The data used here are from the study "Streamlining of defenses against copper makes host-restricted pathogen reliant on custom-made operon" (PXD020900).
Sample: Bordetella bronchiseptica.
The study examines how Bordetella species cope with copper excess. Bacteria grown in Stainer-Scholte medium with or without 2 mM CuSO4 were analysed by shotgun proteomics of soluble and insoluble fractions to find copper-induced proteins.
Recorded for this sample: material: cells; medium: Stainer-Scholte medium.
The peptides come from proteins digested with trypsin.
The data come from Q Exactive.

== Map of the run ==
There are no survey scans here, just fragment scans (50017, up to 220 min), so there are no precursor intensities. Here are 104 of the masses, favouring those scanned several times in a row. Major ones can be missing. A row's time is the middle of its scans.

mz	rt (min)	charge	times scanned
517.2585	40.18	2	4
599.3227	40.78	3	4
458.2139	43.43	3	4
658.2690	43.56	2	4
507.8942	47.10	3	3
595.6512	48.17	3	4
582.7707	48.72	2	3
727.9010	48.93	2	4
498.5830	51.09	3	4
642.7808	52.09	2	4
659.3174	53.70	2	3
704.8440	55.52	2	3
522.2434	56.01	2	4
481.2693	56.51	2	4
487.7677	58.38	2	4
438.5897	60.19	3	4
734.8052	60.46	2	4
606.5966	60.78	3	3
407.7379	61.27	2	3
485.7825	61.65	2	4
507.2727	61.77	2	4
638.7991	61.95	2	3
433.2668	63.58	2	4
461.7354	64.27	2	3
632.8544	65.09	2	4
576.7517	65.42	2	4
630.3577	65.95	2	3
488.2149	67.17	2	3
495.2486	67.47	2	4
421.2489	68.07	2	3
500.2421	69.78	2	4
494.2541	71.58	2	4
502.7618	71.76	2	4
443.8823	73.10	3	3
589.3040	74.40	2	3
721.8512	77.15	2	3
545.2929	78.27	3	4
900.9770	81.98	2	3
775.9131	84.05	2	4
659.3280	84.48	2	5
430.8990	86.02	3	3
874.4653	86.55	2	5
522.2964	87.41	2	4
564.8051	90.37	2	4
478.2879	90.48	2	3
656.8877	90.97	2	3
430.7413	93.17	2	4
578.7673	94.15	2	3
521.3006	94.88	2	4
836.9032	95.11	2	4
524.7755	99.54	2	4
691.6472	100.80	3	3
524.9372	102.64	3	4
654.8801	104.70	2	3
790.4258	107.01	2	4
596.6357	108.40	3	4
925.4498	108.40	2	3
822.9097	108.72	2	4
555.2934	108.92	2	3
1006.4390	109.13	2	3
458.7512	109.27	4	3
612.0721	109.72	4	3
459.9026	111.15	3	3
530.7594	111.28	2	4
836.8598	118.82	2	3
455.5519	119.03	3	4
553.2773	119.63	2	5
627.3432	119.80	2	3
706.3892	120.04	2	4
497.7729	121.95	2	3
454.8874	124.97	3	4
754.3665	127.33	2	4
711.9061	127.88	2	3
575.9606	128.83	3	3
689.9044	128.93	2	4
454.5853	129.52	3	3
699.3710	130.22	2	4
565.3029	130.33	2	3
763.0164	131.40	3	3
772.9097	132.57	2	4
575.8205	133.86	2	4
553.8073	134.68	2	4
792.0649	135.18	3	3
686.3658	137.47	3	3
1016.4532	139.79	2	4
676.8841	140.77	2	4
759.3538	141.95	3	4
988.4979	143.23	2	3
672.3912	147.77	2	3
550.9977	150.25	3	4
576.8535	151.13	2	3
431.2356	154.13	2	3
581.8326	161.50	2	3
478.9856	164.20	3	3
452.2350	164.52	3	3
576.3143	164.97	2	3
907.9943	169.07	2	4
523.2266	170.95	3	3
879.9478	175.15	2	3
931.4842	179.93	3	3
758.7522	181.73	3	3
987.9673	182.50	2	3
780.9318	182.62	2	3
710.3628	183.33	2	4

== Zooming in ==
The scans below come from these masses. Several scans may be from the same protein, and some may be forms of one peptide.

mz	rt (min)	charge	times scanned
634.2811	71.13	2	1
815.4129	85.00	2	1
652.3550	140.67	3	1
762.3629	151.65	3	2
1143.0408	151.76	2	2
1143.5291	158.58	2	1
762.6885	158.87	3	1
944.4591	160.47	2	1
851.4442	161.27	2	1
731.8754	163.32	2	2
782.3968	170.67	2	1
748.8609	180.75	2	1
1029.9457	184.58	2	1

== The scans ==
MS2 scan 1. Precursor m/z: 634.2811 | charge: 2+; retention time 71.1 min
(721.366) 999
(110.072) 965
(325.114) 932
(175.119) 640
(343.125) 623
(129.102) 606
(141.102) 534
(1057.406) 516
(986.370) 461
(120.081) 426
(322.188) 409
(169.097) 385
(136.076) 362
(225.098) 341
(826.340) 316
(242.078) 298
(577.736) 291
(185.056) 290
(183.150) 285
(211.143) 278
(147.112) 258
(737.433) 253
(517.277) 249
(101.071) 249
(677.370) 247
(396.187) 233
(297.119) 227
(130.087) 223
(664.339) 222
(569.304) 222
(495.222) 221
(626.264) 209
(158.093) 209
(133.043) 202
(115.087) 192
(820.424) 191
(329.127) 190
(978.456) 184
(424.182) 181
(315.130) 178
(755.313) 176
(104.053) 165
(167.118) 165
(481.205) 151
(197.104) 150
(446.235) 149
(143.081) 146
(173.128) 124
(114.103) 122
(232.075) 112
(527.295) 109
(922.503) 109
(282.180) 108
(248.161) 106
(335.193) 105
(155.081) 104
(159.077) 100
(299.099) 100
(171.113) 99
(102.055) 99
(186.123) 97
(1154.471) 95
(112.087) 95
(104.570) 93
Peak assignments:
- y(1) +K, 147.112
- y(2) +T, 248.161
- y(3) +S, 335.193
- y(4) +C(cam), 495.222
- y(5) +M, 626.264
- y(6) +E, 755.313
- y(7) +A, 826.340
- y(8) +C(cam), 986.370
- y(9) +A, 1057.406
- y(10) +P, 1154.471
- y(10)++, 577.736
- b(2) +LP, 211.143
- b(3) +A, 282.180
- y(1)-H2O, 129.102
- y(1)-NH3, 130.087
- a(2), 183.150
- internal PAC(cam), 329.127
- imm E, 102.055
- imm M, 104.053
- imm C(cam), 133.043
First choice: LPAC(cam)AEMC(cam)STK (90%)

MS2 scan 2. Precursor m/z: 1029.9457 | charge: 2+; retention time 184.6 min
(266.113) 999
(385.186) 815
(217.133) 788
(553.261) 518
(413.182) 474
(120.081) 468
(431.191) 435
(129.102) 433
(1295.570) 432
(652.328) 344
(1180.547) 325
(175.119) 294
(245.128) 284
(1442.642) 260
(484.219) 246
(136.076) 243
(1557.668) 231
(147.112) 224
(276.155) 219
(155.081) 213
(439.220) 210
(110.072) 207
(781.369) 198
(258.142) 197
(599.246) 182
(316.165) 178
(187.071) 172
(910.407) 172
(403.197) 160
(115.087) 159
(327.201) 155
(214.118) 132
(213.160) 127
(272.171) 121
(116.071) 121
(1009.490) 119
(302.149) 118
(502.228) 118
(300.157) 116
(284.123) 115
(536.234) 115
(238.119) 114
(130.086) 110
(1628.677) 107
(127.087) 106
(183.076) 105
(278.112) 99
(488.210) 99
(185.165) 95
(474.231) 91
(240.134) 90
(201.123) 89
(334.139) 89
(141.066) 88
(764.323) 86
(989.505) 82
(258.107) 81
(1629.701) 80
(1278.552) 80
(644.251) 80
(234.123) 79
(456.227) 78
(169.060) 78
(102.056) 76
Peak assignments:
- y(1) +K, 147.112
- y(2) +E, 276.155
- y(3) +Y, 439.220
- y(4) +N, 553.261
- y(5) +V, 652.328
- y(6) +E, 781.369
- y(7) +E, 910.407
- y(8) +V, 1009.490
- y(10) +GN, 1180.547
- y(11) +N(deam), 1295.570
- y(12) +F, 1442.642
- y(13) +D, 1557.668
- b(2) +EG, 187.071
- b(3) +P, 284.123
- b(4) +F, 431.191
- b(5) +A, 502.228
- b(7) +DF, 764.323
- y(1)-H2O, 129.102
- y(1)-NH3, 130.086
- y(2)-H2O, 258.142
- y(4)-NH3, 536.234
- b(2)-H2O, 169.060
- b(3)-H2O, 266.113
- b(4)-H2O, 413.182
- b(5)-H2O, 484.219
- b(6)-H2O, 599.246
- a(1), 102.056
- a(4), 403.197
- a(5), 474.231
- internal GP-CO, 127.087
- internal GP, 155.081
- internal NV, 214.118
- internal PF-CO, 217.133
- internal PF, 245.128
- internal NY, 278.112
- internal GPF, 302.149
- internal PFA, 316.165
- internal FAD, 334.139
- imm F, 120.081
- imm Y, 136.076
First choice: EGPFADFN(deam)GNVEEVNYEK (98%)

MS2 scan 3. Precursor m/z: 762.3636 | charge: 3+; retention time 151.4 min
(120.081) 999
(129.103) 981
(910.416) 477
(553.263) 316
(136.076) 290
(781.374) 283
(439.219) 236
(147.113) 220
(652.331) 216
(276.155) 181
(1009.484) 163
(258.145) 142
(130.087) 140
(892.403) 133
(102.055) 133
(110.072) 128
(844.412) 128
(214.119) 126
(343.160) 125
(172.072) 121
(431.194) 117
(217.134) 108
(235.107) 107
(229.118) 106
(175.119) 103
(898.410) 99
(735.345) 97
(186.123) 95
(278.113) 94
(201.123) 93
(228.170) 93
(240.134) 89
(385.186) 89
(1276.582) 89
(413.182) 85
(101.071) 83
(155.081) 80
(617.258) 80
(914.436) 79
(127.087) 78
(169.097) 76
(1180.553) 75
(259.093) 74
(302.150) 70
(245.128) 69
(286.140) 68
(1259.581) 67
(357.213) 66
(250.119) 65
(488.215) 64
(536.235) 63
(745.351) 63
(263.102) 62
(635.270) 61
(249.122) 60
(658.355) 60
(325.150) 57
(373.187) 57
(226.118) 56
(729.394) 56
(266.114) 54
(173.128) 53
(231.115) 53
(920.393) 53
Against scan 2, the neutral mass is about 226.19 Da heavier. Recurring here: scan 2's y(2), y(3), y(4), y(5), y(6), y(7), y(8) and y(10).
Peak assignments:
- y(1) +K, 147.113
- y(2) +E, 276.155
- y(3) +Y, 439.219
- y(4) +N, 553.263
- y(5) +V, 652.331
- y(6) +E, 781.374
- y(7) +E, 910.416
- y(8) +V, 1009.484
- y(10) +GN, 1180.553
- b(2) +VK, 228.170
- b(3) +E, 357.213
- b(6) +GPF, 658.355
- b(7) +A, 729.394
- y(1)-H2O, 129.103
- y(1)-NH3, 130.087
- y(2)-H2O, 258.145
- y(4)-NH3, 536.235
- y(7)-H2O, 892.403
- internal GP-CO, 127.087
- internal GP, 155.081
- internal NG, 172.072
- internal NV-CO, 186.123
- internal VE-CO, 201.123
- internal NV, 214.119
- internal PF-CO, 217.134
- internal VE, 229.118
- internal DF-CO, 235.107
- internal PF, 245.128
- internal NY-CO, 250.119
- internal EE, 259.093
- internal DF, 263.102
- internal NY, 278.113
- internal GPF, 302.150
- internal NVE-H2O, 325.150
- internal NVE, 343.160
- internal GPFA, 373.187
- internal NGNV, 385.186
- internal EGPF, 431.194
- imm E, 102.055
- imm F, 120.081
- imm Y, 136.076
First choice: VKEGPFADFNGNVEEVNYEK (99%)

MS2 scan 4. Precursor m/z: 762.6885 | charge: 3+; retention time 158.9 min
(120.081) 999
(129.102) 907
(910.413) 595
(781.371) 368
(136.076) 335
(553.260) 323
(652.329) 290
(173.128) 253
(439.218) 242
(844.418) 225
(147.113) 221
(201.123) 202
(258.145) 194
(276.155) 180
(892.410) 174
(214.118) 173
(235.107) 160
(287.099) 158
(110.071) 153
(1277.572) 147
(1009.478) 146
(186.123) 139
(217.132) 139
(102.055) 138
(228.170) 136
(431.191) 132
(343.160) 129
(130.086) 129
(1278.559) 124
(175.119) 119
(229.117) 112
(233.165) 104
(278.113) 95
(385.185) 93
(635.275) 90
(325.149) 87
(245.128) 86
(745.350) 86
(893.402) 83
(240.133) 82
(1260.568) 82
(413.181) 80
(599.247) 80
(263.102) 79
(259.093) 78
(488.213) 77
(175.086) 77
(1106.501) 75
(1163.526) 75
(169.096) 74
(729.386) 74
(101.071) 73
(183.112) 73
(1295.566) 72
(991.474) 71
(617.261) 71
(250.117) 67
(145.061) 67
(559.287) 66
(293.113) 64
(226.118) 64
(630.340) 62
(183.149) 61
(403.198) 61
Relative to scan 3, this peptide measures about 0.97 Da heavier. Recurring here: scan 3's y(1), y(2), y(3), y(4), y(5), y(6), y(7) and y(8).
Peak assignments:
- y(1) +K, 147.113
- y(2) +E, 276.155
- y(3) +Y, 439.218
- y(4) +N, 553.260
- y(5) +V, 652.329
- y(6) +E, 781.371
- y(7) +E, 910.413
- y(8) +V, 1009.478
- y(11) +N(deam)GN, 1295.566
- b(2) +VK, 228.170
- b(7), 729.386
- b(8) +D, 844.418
- b(9) +F, 991.474
- b(10) +N(deam), 1106.501
- b(11) +G, 1163.526
- b(12) +N, 1277.572
- y(1)-H2O, 129.102
- y(1)-NH3, 130.086
- y(2)-H2O, 258.145
- y(7)-H2O, 892.410
- y(11)-NH3, 1278.559
- internal NV-CO, 186.123
- internal VE-CO, 201.123
- internal NV, 214.118
- internal PF-CO, 217.132
- internal VE, 229.117
- internal DF-CO, 235.107
- internal PF, 245.128
- internal NY-CO, 250.117
- internal EE, 259.093
- internal DF, 263.102
- internal NY, 278.113
- internal N(deam)GN, 287.099
- internal YE, 293.113
- internal NVE-H2O, 325.149
- internal NVE, 343.160
- internal EGPF, 431.191
- imm E, 102.055
- imm F, 120.081
- imm Y, 136.076
First choice: VKEGPFADFN(deam)GNVEEVNYEK (95%)

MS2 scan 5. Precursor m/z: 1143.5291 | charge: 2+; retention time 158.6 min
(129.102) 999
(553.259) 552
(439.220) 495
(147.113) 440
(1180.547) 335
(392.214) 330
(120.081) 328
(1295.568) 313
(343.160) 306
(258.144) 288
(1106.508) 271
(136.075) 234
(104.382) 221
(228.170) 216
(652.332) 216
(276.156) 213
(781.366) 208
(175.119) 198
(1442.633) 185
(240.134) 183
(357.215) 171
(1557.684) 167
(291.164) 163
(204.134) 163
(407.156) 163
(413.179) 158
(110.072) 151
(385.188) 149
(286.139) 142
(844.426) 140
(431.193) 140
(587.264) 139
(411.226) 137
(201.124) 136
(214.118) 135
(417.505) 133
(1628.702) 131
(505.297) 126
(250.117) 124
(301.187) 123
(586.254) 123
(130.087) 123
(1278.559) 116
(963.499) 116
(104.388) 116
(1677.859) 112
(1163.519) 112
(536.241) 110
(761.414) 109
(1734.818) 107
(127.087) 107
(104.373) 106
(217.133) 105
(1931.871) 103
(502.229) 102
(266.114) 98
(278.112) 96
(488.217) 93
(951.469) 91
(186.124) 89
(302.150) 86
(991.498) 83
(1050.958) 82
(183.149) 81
The same neutral mass as scan 4, at another charge and at about the same time. Recurring here: that scan's b(11), y(1), y(2), y(3), y(4), y(5), y(6) and y(11).
Peak assignments:
- y(1) +K, 147.113
- y(2) +E, 276.156
- y(3) +Y, 439.220
- y(4) +N, 553.259
- y(5) +V, 652.332
- y(6) +E, 781.366
- y(10), 1180.547
- y(11) +N(deam), 1295.568
- y(12) +F, 1442.633
- y(13) +D, 1557.684
- y(14) +A, 1628.702
- b(2) +VK, 228.170
- b(3) +E, 357.215
- b(8), 844.426
- b(9) +F, 991.498
- b(10) +N(deam), 1106.508
- b(11) +G, 1163.519
- y(1)-H2O, 129.102
- y(1)-NH3, 130.087
- y(2)-H2O, 258.144
- y(4)-NH3, 536.241
- y(11)-NH3, 1278.559
- internal NV-CO, 186.124
- internal NV, 214.118
- internal NY-CO, 250.117
- internal NY, 278.112
- internal GPF, 302.150
- internal NVE, 343.160
- internal NYE, 407.156
- internal EGPF, 431.193
- imm F, 120.081
- imm Y, 136.075
First choice: VKEGPFADFN(deam)GNVEEVNYEK (99%)

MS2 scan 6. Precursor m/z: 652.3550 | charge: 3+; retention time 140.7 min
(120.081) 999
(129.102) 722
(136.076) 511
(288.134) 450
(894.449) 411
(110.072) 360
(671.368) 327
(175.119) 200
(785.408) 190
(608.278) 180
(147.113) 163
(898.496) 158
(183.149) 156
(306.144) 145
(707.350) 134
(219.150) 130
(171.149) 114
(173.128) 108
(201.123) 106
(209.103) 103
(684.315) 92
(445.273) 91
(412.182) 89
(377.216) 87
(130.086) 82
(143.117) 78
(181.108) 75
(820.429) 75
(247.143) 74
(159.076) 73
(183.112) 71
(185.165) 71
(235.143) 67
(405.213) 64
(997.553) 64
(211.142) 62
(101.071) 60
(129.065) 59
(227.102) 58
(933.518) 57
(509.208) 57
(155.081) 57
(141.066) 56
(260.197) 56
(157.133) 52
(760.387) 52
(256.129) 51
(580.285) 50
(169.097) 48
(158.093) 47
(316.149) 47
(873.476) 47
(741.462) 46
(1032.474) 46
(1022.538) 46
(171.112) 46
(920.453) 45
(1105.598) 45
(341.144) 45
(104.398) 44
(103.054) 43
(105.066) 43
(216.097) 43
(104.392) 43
Peak assignments:
- y(1) +R, 175.119
- y(5), 684.315
- y(7) +PI, 894.449
- y(8) +K, 1022.538
- b(2) +HA, 209.103
- b(5) +GEN, 509.208
- b(6) +V, 608.278
- b(7) +V, 707.350
- b(8) +L, 820.429
- b(9) +L, 933.518
- y(1)-NH3, 158.093
- a(2), 181.108
- a(6), 580.285
- imm H, 110.072
- imm Y, 136.076
First choice: HAGENVVLLKPITYMNR (99%)

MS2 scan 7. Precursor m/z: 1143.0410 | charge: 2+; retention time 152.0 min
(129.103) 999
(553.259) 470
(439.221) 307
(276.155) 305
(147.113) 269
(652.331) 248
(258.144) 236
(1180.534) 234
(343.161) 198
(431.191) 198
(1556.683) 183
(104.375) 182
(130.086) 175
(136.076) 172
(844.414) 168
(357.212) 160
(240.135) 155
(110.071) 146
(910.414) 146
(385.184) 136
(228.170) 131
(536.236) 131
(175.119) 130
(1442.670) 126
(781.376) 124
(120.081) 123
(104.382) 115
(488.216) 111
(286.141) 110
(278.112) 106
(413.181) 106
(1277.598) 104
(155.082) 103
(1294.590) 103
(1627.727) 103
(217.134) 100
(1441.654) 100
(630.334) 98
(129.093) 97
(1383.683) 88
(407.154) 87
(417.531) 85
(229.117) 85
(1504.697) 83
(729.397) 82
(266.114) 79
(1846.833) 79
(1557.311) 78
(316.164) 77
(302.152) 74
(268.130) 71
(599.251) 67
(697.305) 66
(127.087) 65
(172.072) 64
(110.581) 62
Same neutral mass as scan 3, in a different charge state. The peaks in common include that scan's y(1), y(2), y(3), y(4), y(5), y(6), y(7) and y(10).
Peak assignments:
- y(1) +K, 147.113
- y(2) +E, 276.155
- y(3) +Y, 439.221
- y(4) +N, 553.259
- y(5) +V, 652.331
- y(6) +E, 781.376
- y(7) +E, 910.414
- y(10) +GNV, 1180.534
- y(11) +N, 1294.590
- y(12) +F, 1441.654
- y(13) +D, 1556.683
- y(14) +A, 1627.727
- b(2) +VK, 228.170
- b(3) +E, 357.212
- b(7), 729.397
- b(8) +D, 844.414
- b(14), 1504.697
- b(17) +EVN, 1846.833
- y(1)-H2O, 129.103
- y(1)-NH3, 130.086
- y(2)-H2O, 258.144
- y(4)-NH3, 536.236
- internal GP-CO, 127.087
- internal GP, 155.082
- internal NG, 172.072
- internal VE, 229.117
- internal NY, 278.112
- internal PFA, 316.164
- internal NVE, 343.161
- internal NGNV, 385.184
- internal NYE, 407.154
- internal EGPF, 431.191
- imm F, 120.081
- imm Y, 136.076
First choice: VKEGPFADFNGNVEEVNYEK (99%)

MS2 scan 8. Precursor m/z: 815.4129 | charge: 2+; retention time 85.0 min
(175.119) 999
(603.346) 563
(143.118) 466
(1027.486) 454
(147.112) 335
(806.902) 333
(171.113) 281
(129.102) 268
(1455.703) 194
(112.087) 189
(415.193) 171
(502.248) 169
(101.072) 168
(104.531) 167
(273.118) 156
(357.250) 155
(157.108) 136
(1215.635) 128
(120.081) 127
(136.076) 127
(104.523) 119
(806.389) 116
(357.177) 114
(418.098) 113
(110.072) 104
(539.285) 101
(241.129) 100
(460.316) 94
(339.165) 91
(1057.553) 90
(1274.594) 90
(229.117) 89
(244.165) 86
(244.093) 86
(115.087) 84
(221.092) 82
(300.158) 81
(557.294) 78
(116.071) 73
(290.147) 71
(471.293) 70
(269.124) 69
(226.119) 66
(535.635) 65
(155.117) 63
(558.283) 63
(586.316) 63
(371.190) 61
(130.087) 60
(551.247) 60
Peak assignments:
- y(1) +R, 175.119
- y(2) +D, 290.147
- y(5) +TVI, 603.346
- y(10), 1215.635
- b(3) +REE, 415.193
- b(8), 1027.486
- b(12), 1455.703
- y(1)-H2O, 157.108
- y(2)-NH3, 273.118
- y(5)-NH3, 586.316
- b(2)-NH3, 269.124
- precursor-NH3++, 806.902
- internal QID, 357.177
- imm Q, 101.072
- imm R-NH3, 112.087
First choice: REEQQQIDTVIDR (90%)

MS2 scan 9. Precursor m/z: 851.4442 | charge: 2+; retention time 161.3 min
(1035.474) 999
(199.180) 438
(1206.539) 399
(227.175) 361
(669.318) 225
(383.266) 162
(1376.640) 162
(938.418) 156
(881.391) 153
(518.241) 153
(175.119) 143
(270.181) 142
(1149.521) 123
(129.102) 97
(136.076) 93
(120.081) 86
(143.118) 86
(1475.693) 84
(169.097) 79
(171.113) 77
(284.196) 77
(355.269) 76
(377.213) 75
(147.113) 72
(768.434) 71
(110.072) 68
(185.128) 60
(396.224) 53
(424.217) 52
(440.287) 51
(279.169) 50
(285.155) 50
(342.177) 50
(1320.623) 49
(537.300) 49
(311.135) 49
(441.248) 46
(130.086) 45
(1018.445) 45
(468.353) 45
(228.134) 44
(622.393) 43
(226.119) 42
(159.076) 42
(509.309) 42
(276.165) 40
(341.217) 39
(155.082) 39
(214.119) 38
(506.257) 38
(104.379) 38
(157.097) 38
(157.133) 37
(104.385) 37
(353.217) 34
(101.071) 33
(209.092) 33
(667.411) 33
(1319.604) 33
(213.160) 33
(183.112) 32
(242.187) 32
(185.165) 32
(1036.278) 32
Peak assignments:
- y(1) +R, 175.119
- y(2) +T, 276.165
- y(3) +T, 377.213
- y(4) +E, 506.257
- y(5) +Y, 669.318
- y(7) +PD, 881.391
- y(8) +G, 938.418
- y(9) +P, 1035.474
- y(9)++, 518.241
- y(10) +N, 1149.521
- y(11) +G, 1206.539
- y(12) +L, 1319.604
- y(13) +G, 1376.640
- y(14) +V, 1475.693
- b(2) +LI, 227.175
- b(4) +VG, 383.266
- b(7) +LGN, 667.411
- y(9)-NH3, 1018.445
- a(2), 199.180
- a(4), 355.269
- internal VG-CO, 129.102
- internal GL-CO, 143.118
- internal PG, 155.082
- internal VG, 157.097
- internal GL, 171.113
- internal IV-CO, 185.165
- internal IV, 213.160
- internal GLG, 228.134
- internal IVG, 270.181
- internal LGN, 285.155
- internal GLGN, 342.177
- imm Y, 136.076
First choice: LIVGLGNPGPDYETTR (99%)

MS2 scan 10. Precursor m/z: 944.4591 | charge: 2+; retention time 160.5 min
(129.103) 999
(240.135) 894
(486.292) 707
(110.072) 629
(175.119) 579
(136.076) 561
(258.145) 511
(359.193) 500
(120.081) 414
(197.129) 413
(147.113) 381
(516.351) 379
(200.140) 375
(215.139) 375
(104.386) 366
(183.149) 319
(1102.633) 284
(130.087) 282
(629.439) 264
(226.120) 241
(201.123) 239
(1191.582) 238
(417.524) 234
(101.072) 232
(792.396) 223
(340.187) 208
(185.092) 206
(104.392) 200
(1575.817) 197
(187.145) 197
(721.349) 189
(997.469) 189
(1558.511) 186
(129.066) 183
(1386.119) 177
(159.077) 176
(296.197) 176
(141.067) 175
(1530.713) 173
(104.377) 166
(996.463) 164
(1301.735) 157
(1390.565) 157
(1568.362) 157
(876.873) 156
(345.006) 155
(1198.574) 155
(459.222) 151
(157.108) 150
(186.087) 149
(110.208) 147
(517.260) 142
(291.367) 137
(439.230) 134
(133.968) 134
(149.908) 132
Peak assignments: -
First choice: no peptide assigned

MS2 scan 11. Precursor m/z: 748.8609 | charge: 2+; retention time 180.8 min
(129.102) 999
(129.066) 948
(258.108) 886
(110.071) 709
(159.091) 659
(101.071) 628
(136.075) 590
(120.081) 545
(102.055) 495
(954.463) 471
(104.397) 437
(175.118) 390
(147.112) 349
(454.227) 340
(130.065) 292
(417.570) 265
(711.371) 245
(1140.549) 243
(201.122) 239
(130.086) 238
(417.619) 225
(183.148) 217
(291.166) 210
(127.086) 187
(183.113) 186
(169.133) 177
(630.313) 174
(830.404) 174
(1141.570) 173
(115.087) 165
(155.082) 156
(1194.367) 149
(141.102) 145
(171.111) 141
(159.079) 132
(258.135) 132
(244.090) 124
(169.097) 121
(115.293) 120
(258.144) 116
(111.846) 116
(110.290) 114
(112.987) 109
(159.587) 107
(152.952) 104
Peak assignments:
- y(1) +K, 147.112
- y(3) +GS, 291.166
- y(4) +Y, 454.227
- y(7) +GTV, 711.371
- y(9) +GW, 954.463
- y(10) +W, 1140.549
- b(2) +GA, 129.066
- b(3) +E, 258.108
- y(1)-H2O, 129.102
- y(1)-NH3, 130.086
- a(2), 101.071
- internal TV-H2O, 183.113
- internal TV, 201.122
- internal GTV, 258.144
- imm E, 102.055
- imm Y, 136.075
- imm W, 159.091
First choice: GAEVWGWGTVYGSK (99%)

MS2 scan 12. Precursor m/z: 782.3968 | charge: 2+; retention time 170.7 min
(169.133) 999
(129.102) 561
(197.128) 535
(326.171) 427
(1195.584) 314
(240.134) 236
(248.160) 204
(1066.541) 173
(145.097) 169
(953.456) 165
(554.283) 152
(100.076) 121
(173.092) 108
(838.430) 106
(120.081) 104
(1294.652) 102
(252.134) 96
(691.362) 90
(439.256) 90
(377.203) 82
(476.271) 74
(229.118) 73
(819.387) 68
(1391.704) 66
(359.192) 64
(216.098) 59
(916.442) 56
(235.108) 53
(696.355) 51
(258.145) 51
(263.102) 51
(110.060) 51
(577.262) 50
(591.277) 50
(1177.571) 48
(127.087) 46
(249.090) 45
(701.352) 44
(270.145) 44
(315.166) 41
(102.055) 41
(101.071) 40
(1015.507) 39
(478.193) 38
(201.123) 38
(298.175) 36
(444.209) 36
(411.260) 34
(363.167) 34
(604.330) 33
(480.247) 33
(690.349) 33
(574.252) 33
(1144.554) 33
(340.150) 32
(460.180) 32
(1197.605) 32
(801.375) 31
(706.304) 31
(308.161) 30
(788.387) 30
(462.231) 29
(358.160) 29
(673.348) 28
Peak assignments:
- y(2) +KT, 248.160
- y(3) +E, 377.203
- y(4) +V, 476.271
- y(5) +Q, 604.330
- y(6) +S, 691.362
- y(7) +F, 838.430
- y(8) +D, 953.456
- y(9) +L, 1066.541
- y(10) +E, 1195.584
- y(11) +V, 1294.652
- y(12) +P, 1391.704
- y(12)++, 696.355
- b(2) +AT, 173.092
- b(3) +P, 270.145
- y(1)-H2O, 102.055
- y(3)-H2O, 359.192
- y(6)-H2O, 673.348
- y(10)-H2O, 1177.571
- b(3)-H2O, 252.134
- b(5)-H2O, 480.247
- a(2), 145.097
- internal TPV, 298.175
- internal PVE-H2O, 308.161
- internal SQV, 315.166
- internal PVE, 326.171
- internal ELD-H2O, 340.150
- internal ELD, 358.160
- internal FSQ, 363.167
- internal PVEL, 439.256
- internal SQVE, 444.209
- internal FSQV, 462.231
- internal DFSQ, 478.193
- internal PVELD, 554.283
- internal PVELDF, 701.352
- imm Q, 101.071
- imm F, 120.081
First choice: ATPVELDFSQVEKT (99%)

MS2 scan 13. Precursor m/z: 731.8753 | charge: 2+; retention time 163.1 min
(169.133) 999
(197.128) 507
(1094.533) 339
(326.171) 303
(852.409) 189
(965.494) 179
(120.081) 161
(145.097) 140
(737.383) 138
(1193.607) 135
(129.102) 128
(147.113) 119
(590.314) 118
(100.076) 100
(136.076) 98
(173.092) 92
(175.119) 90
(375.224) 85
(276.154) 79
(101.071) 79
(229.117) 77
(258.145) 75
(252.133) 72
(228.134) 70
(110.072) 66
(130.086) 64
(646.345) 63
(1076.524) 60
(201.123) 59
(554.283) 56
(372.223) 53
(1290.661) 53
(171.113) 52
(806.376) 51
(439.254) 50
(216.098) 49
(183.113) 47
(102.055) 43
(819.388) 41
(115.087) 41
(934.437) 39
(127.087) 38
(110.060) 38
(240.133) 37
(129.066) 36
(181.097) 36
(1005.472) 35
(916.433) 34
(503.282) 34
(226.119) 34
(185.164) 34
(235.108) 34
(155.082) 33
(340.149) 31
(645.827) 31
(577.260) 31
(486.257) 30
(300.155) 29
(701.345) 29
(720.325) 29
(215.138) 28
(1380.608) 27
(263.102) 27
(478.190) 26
Against scan 12, this peptide measures about 101.04 Da lighter. Shared peaks include scan 12's b(2). Moved by the same mass: that scan's y(2) to 147.113 (y(1) here), y(3) to 276.154 (y(2) here), y(4) to 375.224 (y(3) here), y(5) to 503.282 (y(4) here), y(6) to 590.314 (y(5) here).
Peak assignments:
- y(1) +K, 147.113
- y(2) +E, 276.154
- y(3) +V, 375.224
- y(4) +Q, 503.282
- y(5) +S, 590.314
- y(6) +F, 737.383
- y(7) +D, 852.409
- y(8) +L, 965.494
- y(9) +E, 1094.533
- y(10) +V, 1193.607
- y(11) +P, 1290.661
- y(11)++, 645.827
- b(2) +AT, 173.092
- y(1)-H2O, 129.102
- y(1)-NH3, 130.086
- y(2)-H2O, 258.145
- y(4)-NH3, 486.257
- y(9)-H2O, 1076.524
- b(2)-H2O, 155.082
- b(3)-H2O, 252.133
- a(2), 145.097
- internal PVE, 326.171
- internal PVEL, 439.254
- internal DFSQ, 478.190
- internal PVELD, 554.283
- imm Q, 101.071
- imm E, 102.055
- imm F, 120.081
First choice: ATPVELDFSQVEK (99%)

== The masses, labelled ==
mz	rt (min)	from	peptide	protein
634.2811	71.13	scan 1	LPAC(cam)AEMC(cam)STK	fdhB
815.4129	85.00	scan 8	REEQQQIDTVIDR	pth
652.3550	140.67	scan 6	HAGENVVLLKPITYMNR	pth
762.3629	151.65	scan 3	VKEGPFADFNGNVEEVNYEK	nusG
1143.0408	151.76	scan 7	VKEGPFADFNGNVEEVNYEK	nusG
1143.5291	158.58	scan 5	VKEGPFADFN(deam)GNVEEVNYEK	nusG
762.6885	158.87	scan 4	VKEGPFADFN(deam)GNVEEVNYEK	nusG
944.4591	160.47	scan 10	unknown	-
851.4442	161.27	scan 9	LIVGLGNPGPDYETTR	pth
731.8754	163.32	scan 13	ATPVELDFSQVEK	nusG
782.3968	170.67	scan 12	ATPVELDFSQVEKT	nusG
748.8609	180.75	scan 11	GAEVWGWGTVYGSK	fdhB
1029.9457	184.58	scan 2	EGPFADFN(deam)GNVEEVNYEK	nusG

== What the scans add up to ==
- Scans 1 and 11: 2 peptides of Formate dehydrogenase iron-sulfur subunit (fdhB, A0A0H3LLB9). These scans cover residues 148-158 and 182-195 of its 209 residues.
- Scans 2, 3, 4, 5, 7, 12 and 13: 4 peptides of Transcription termination/antitermination protein NusG (nusG, A0ABR4RGF2). These scans cover residues 132-151 and 164-177 of its 177 residues.
- Scans 6, 8 and 9: 3 peptides of Peptidyl-tRNA hydrolase (pth, Q7WNY2). These scans cover residues 24-39, 73-89 and 177-189 of its 215 residues.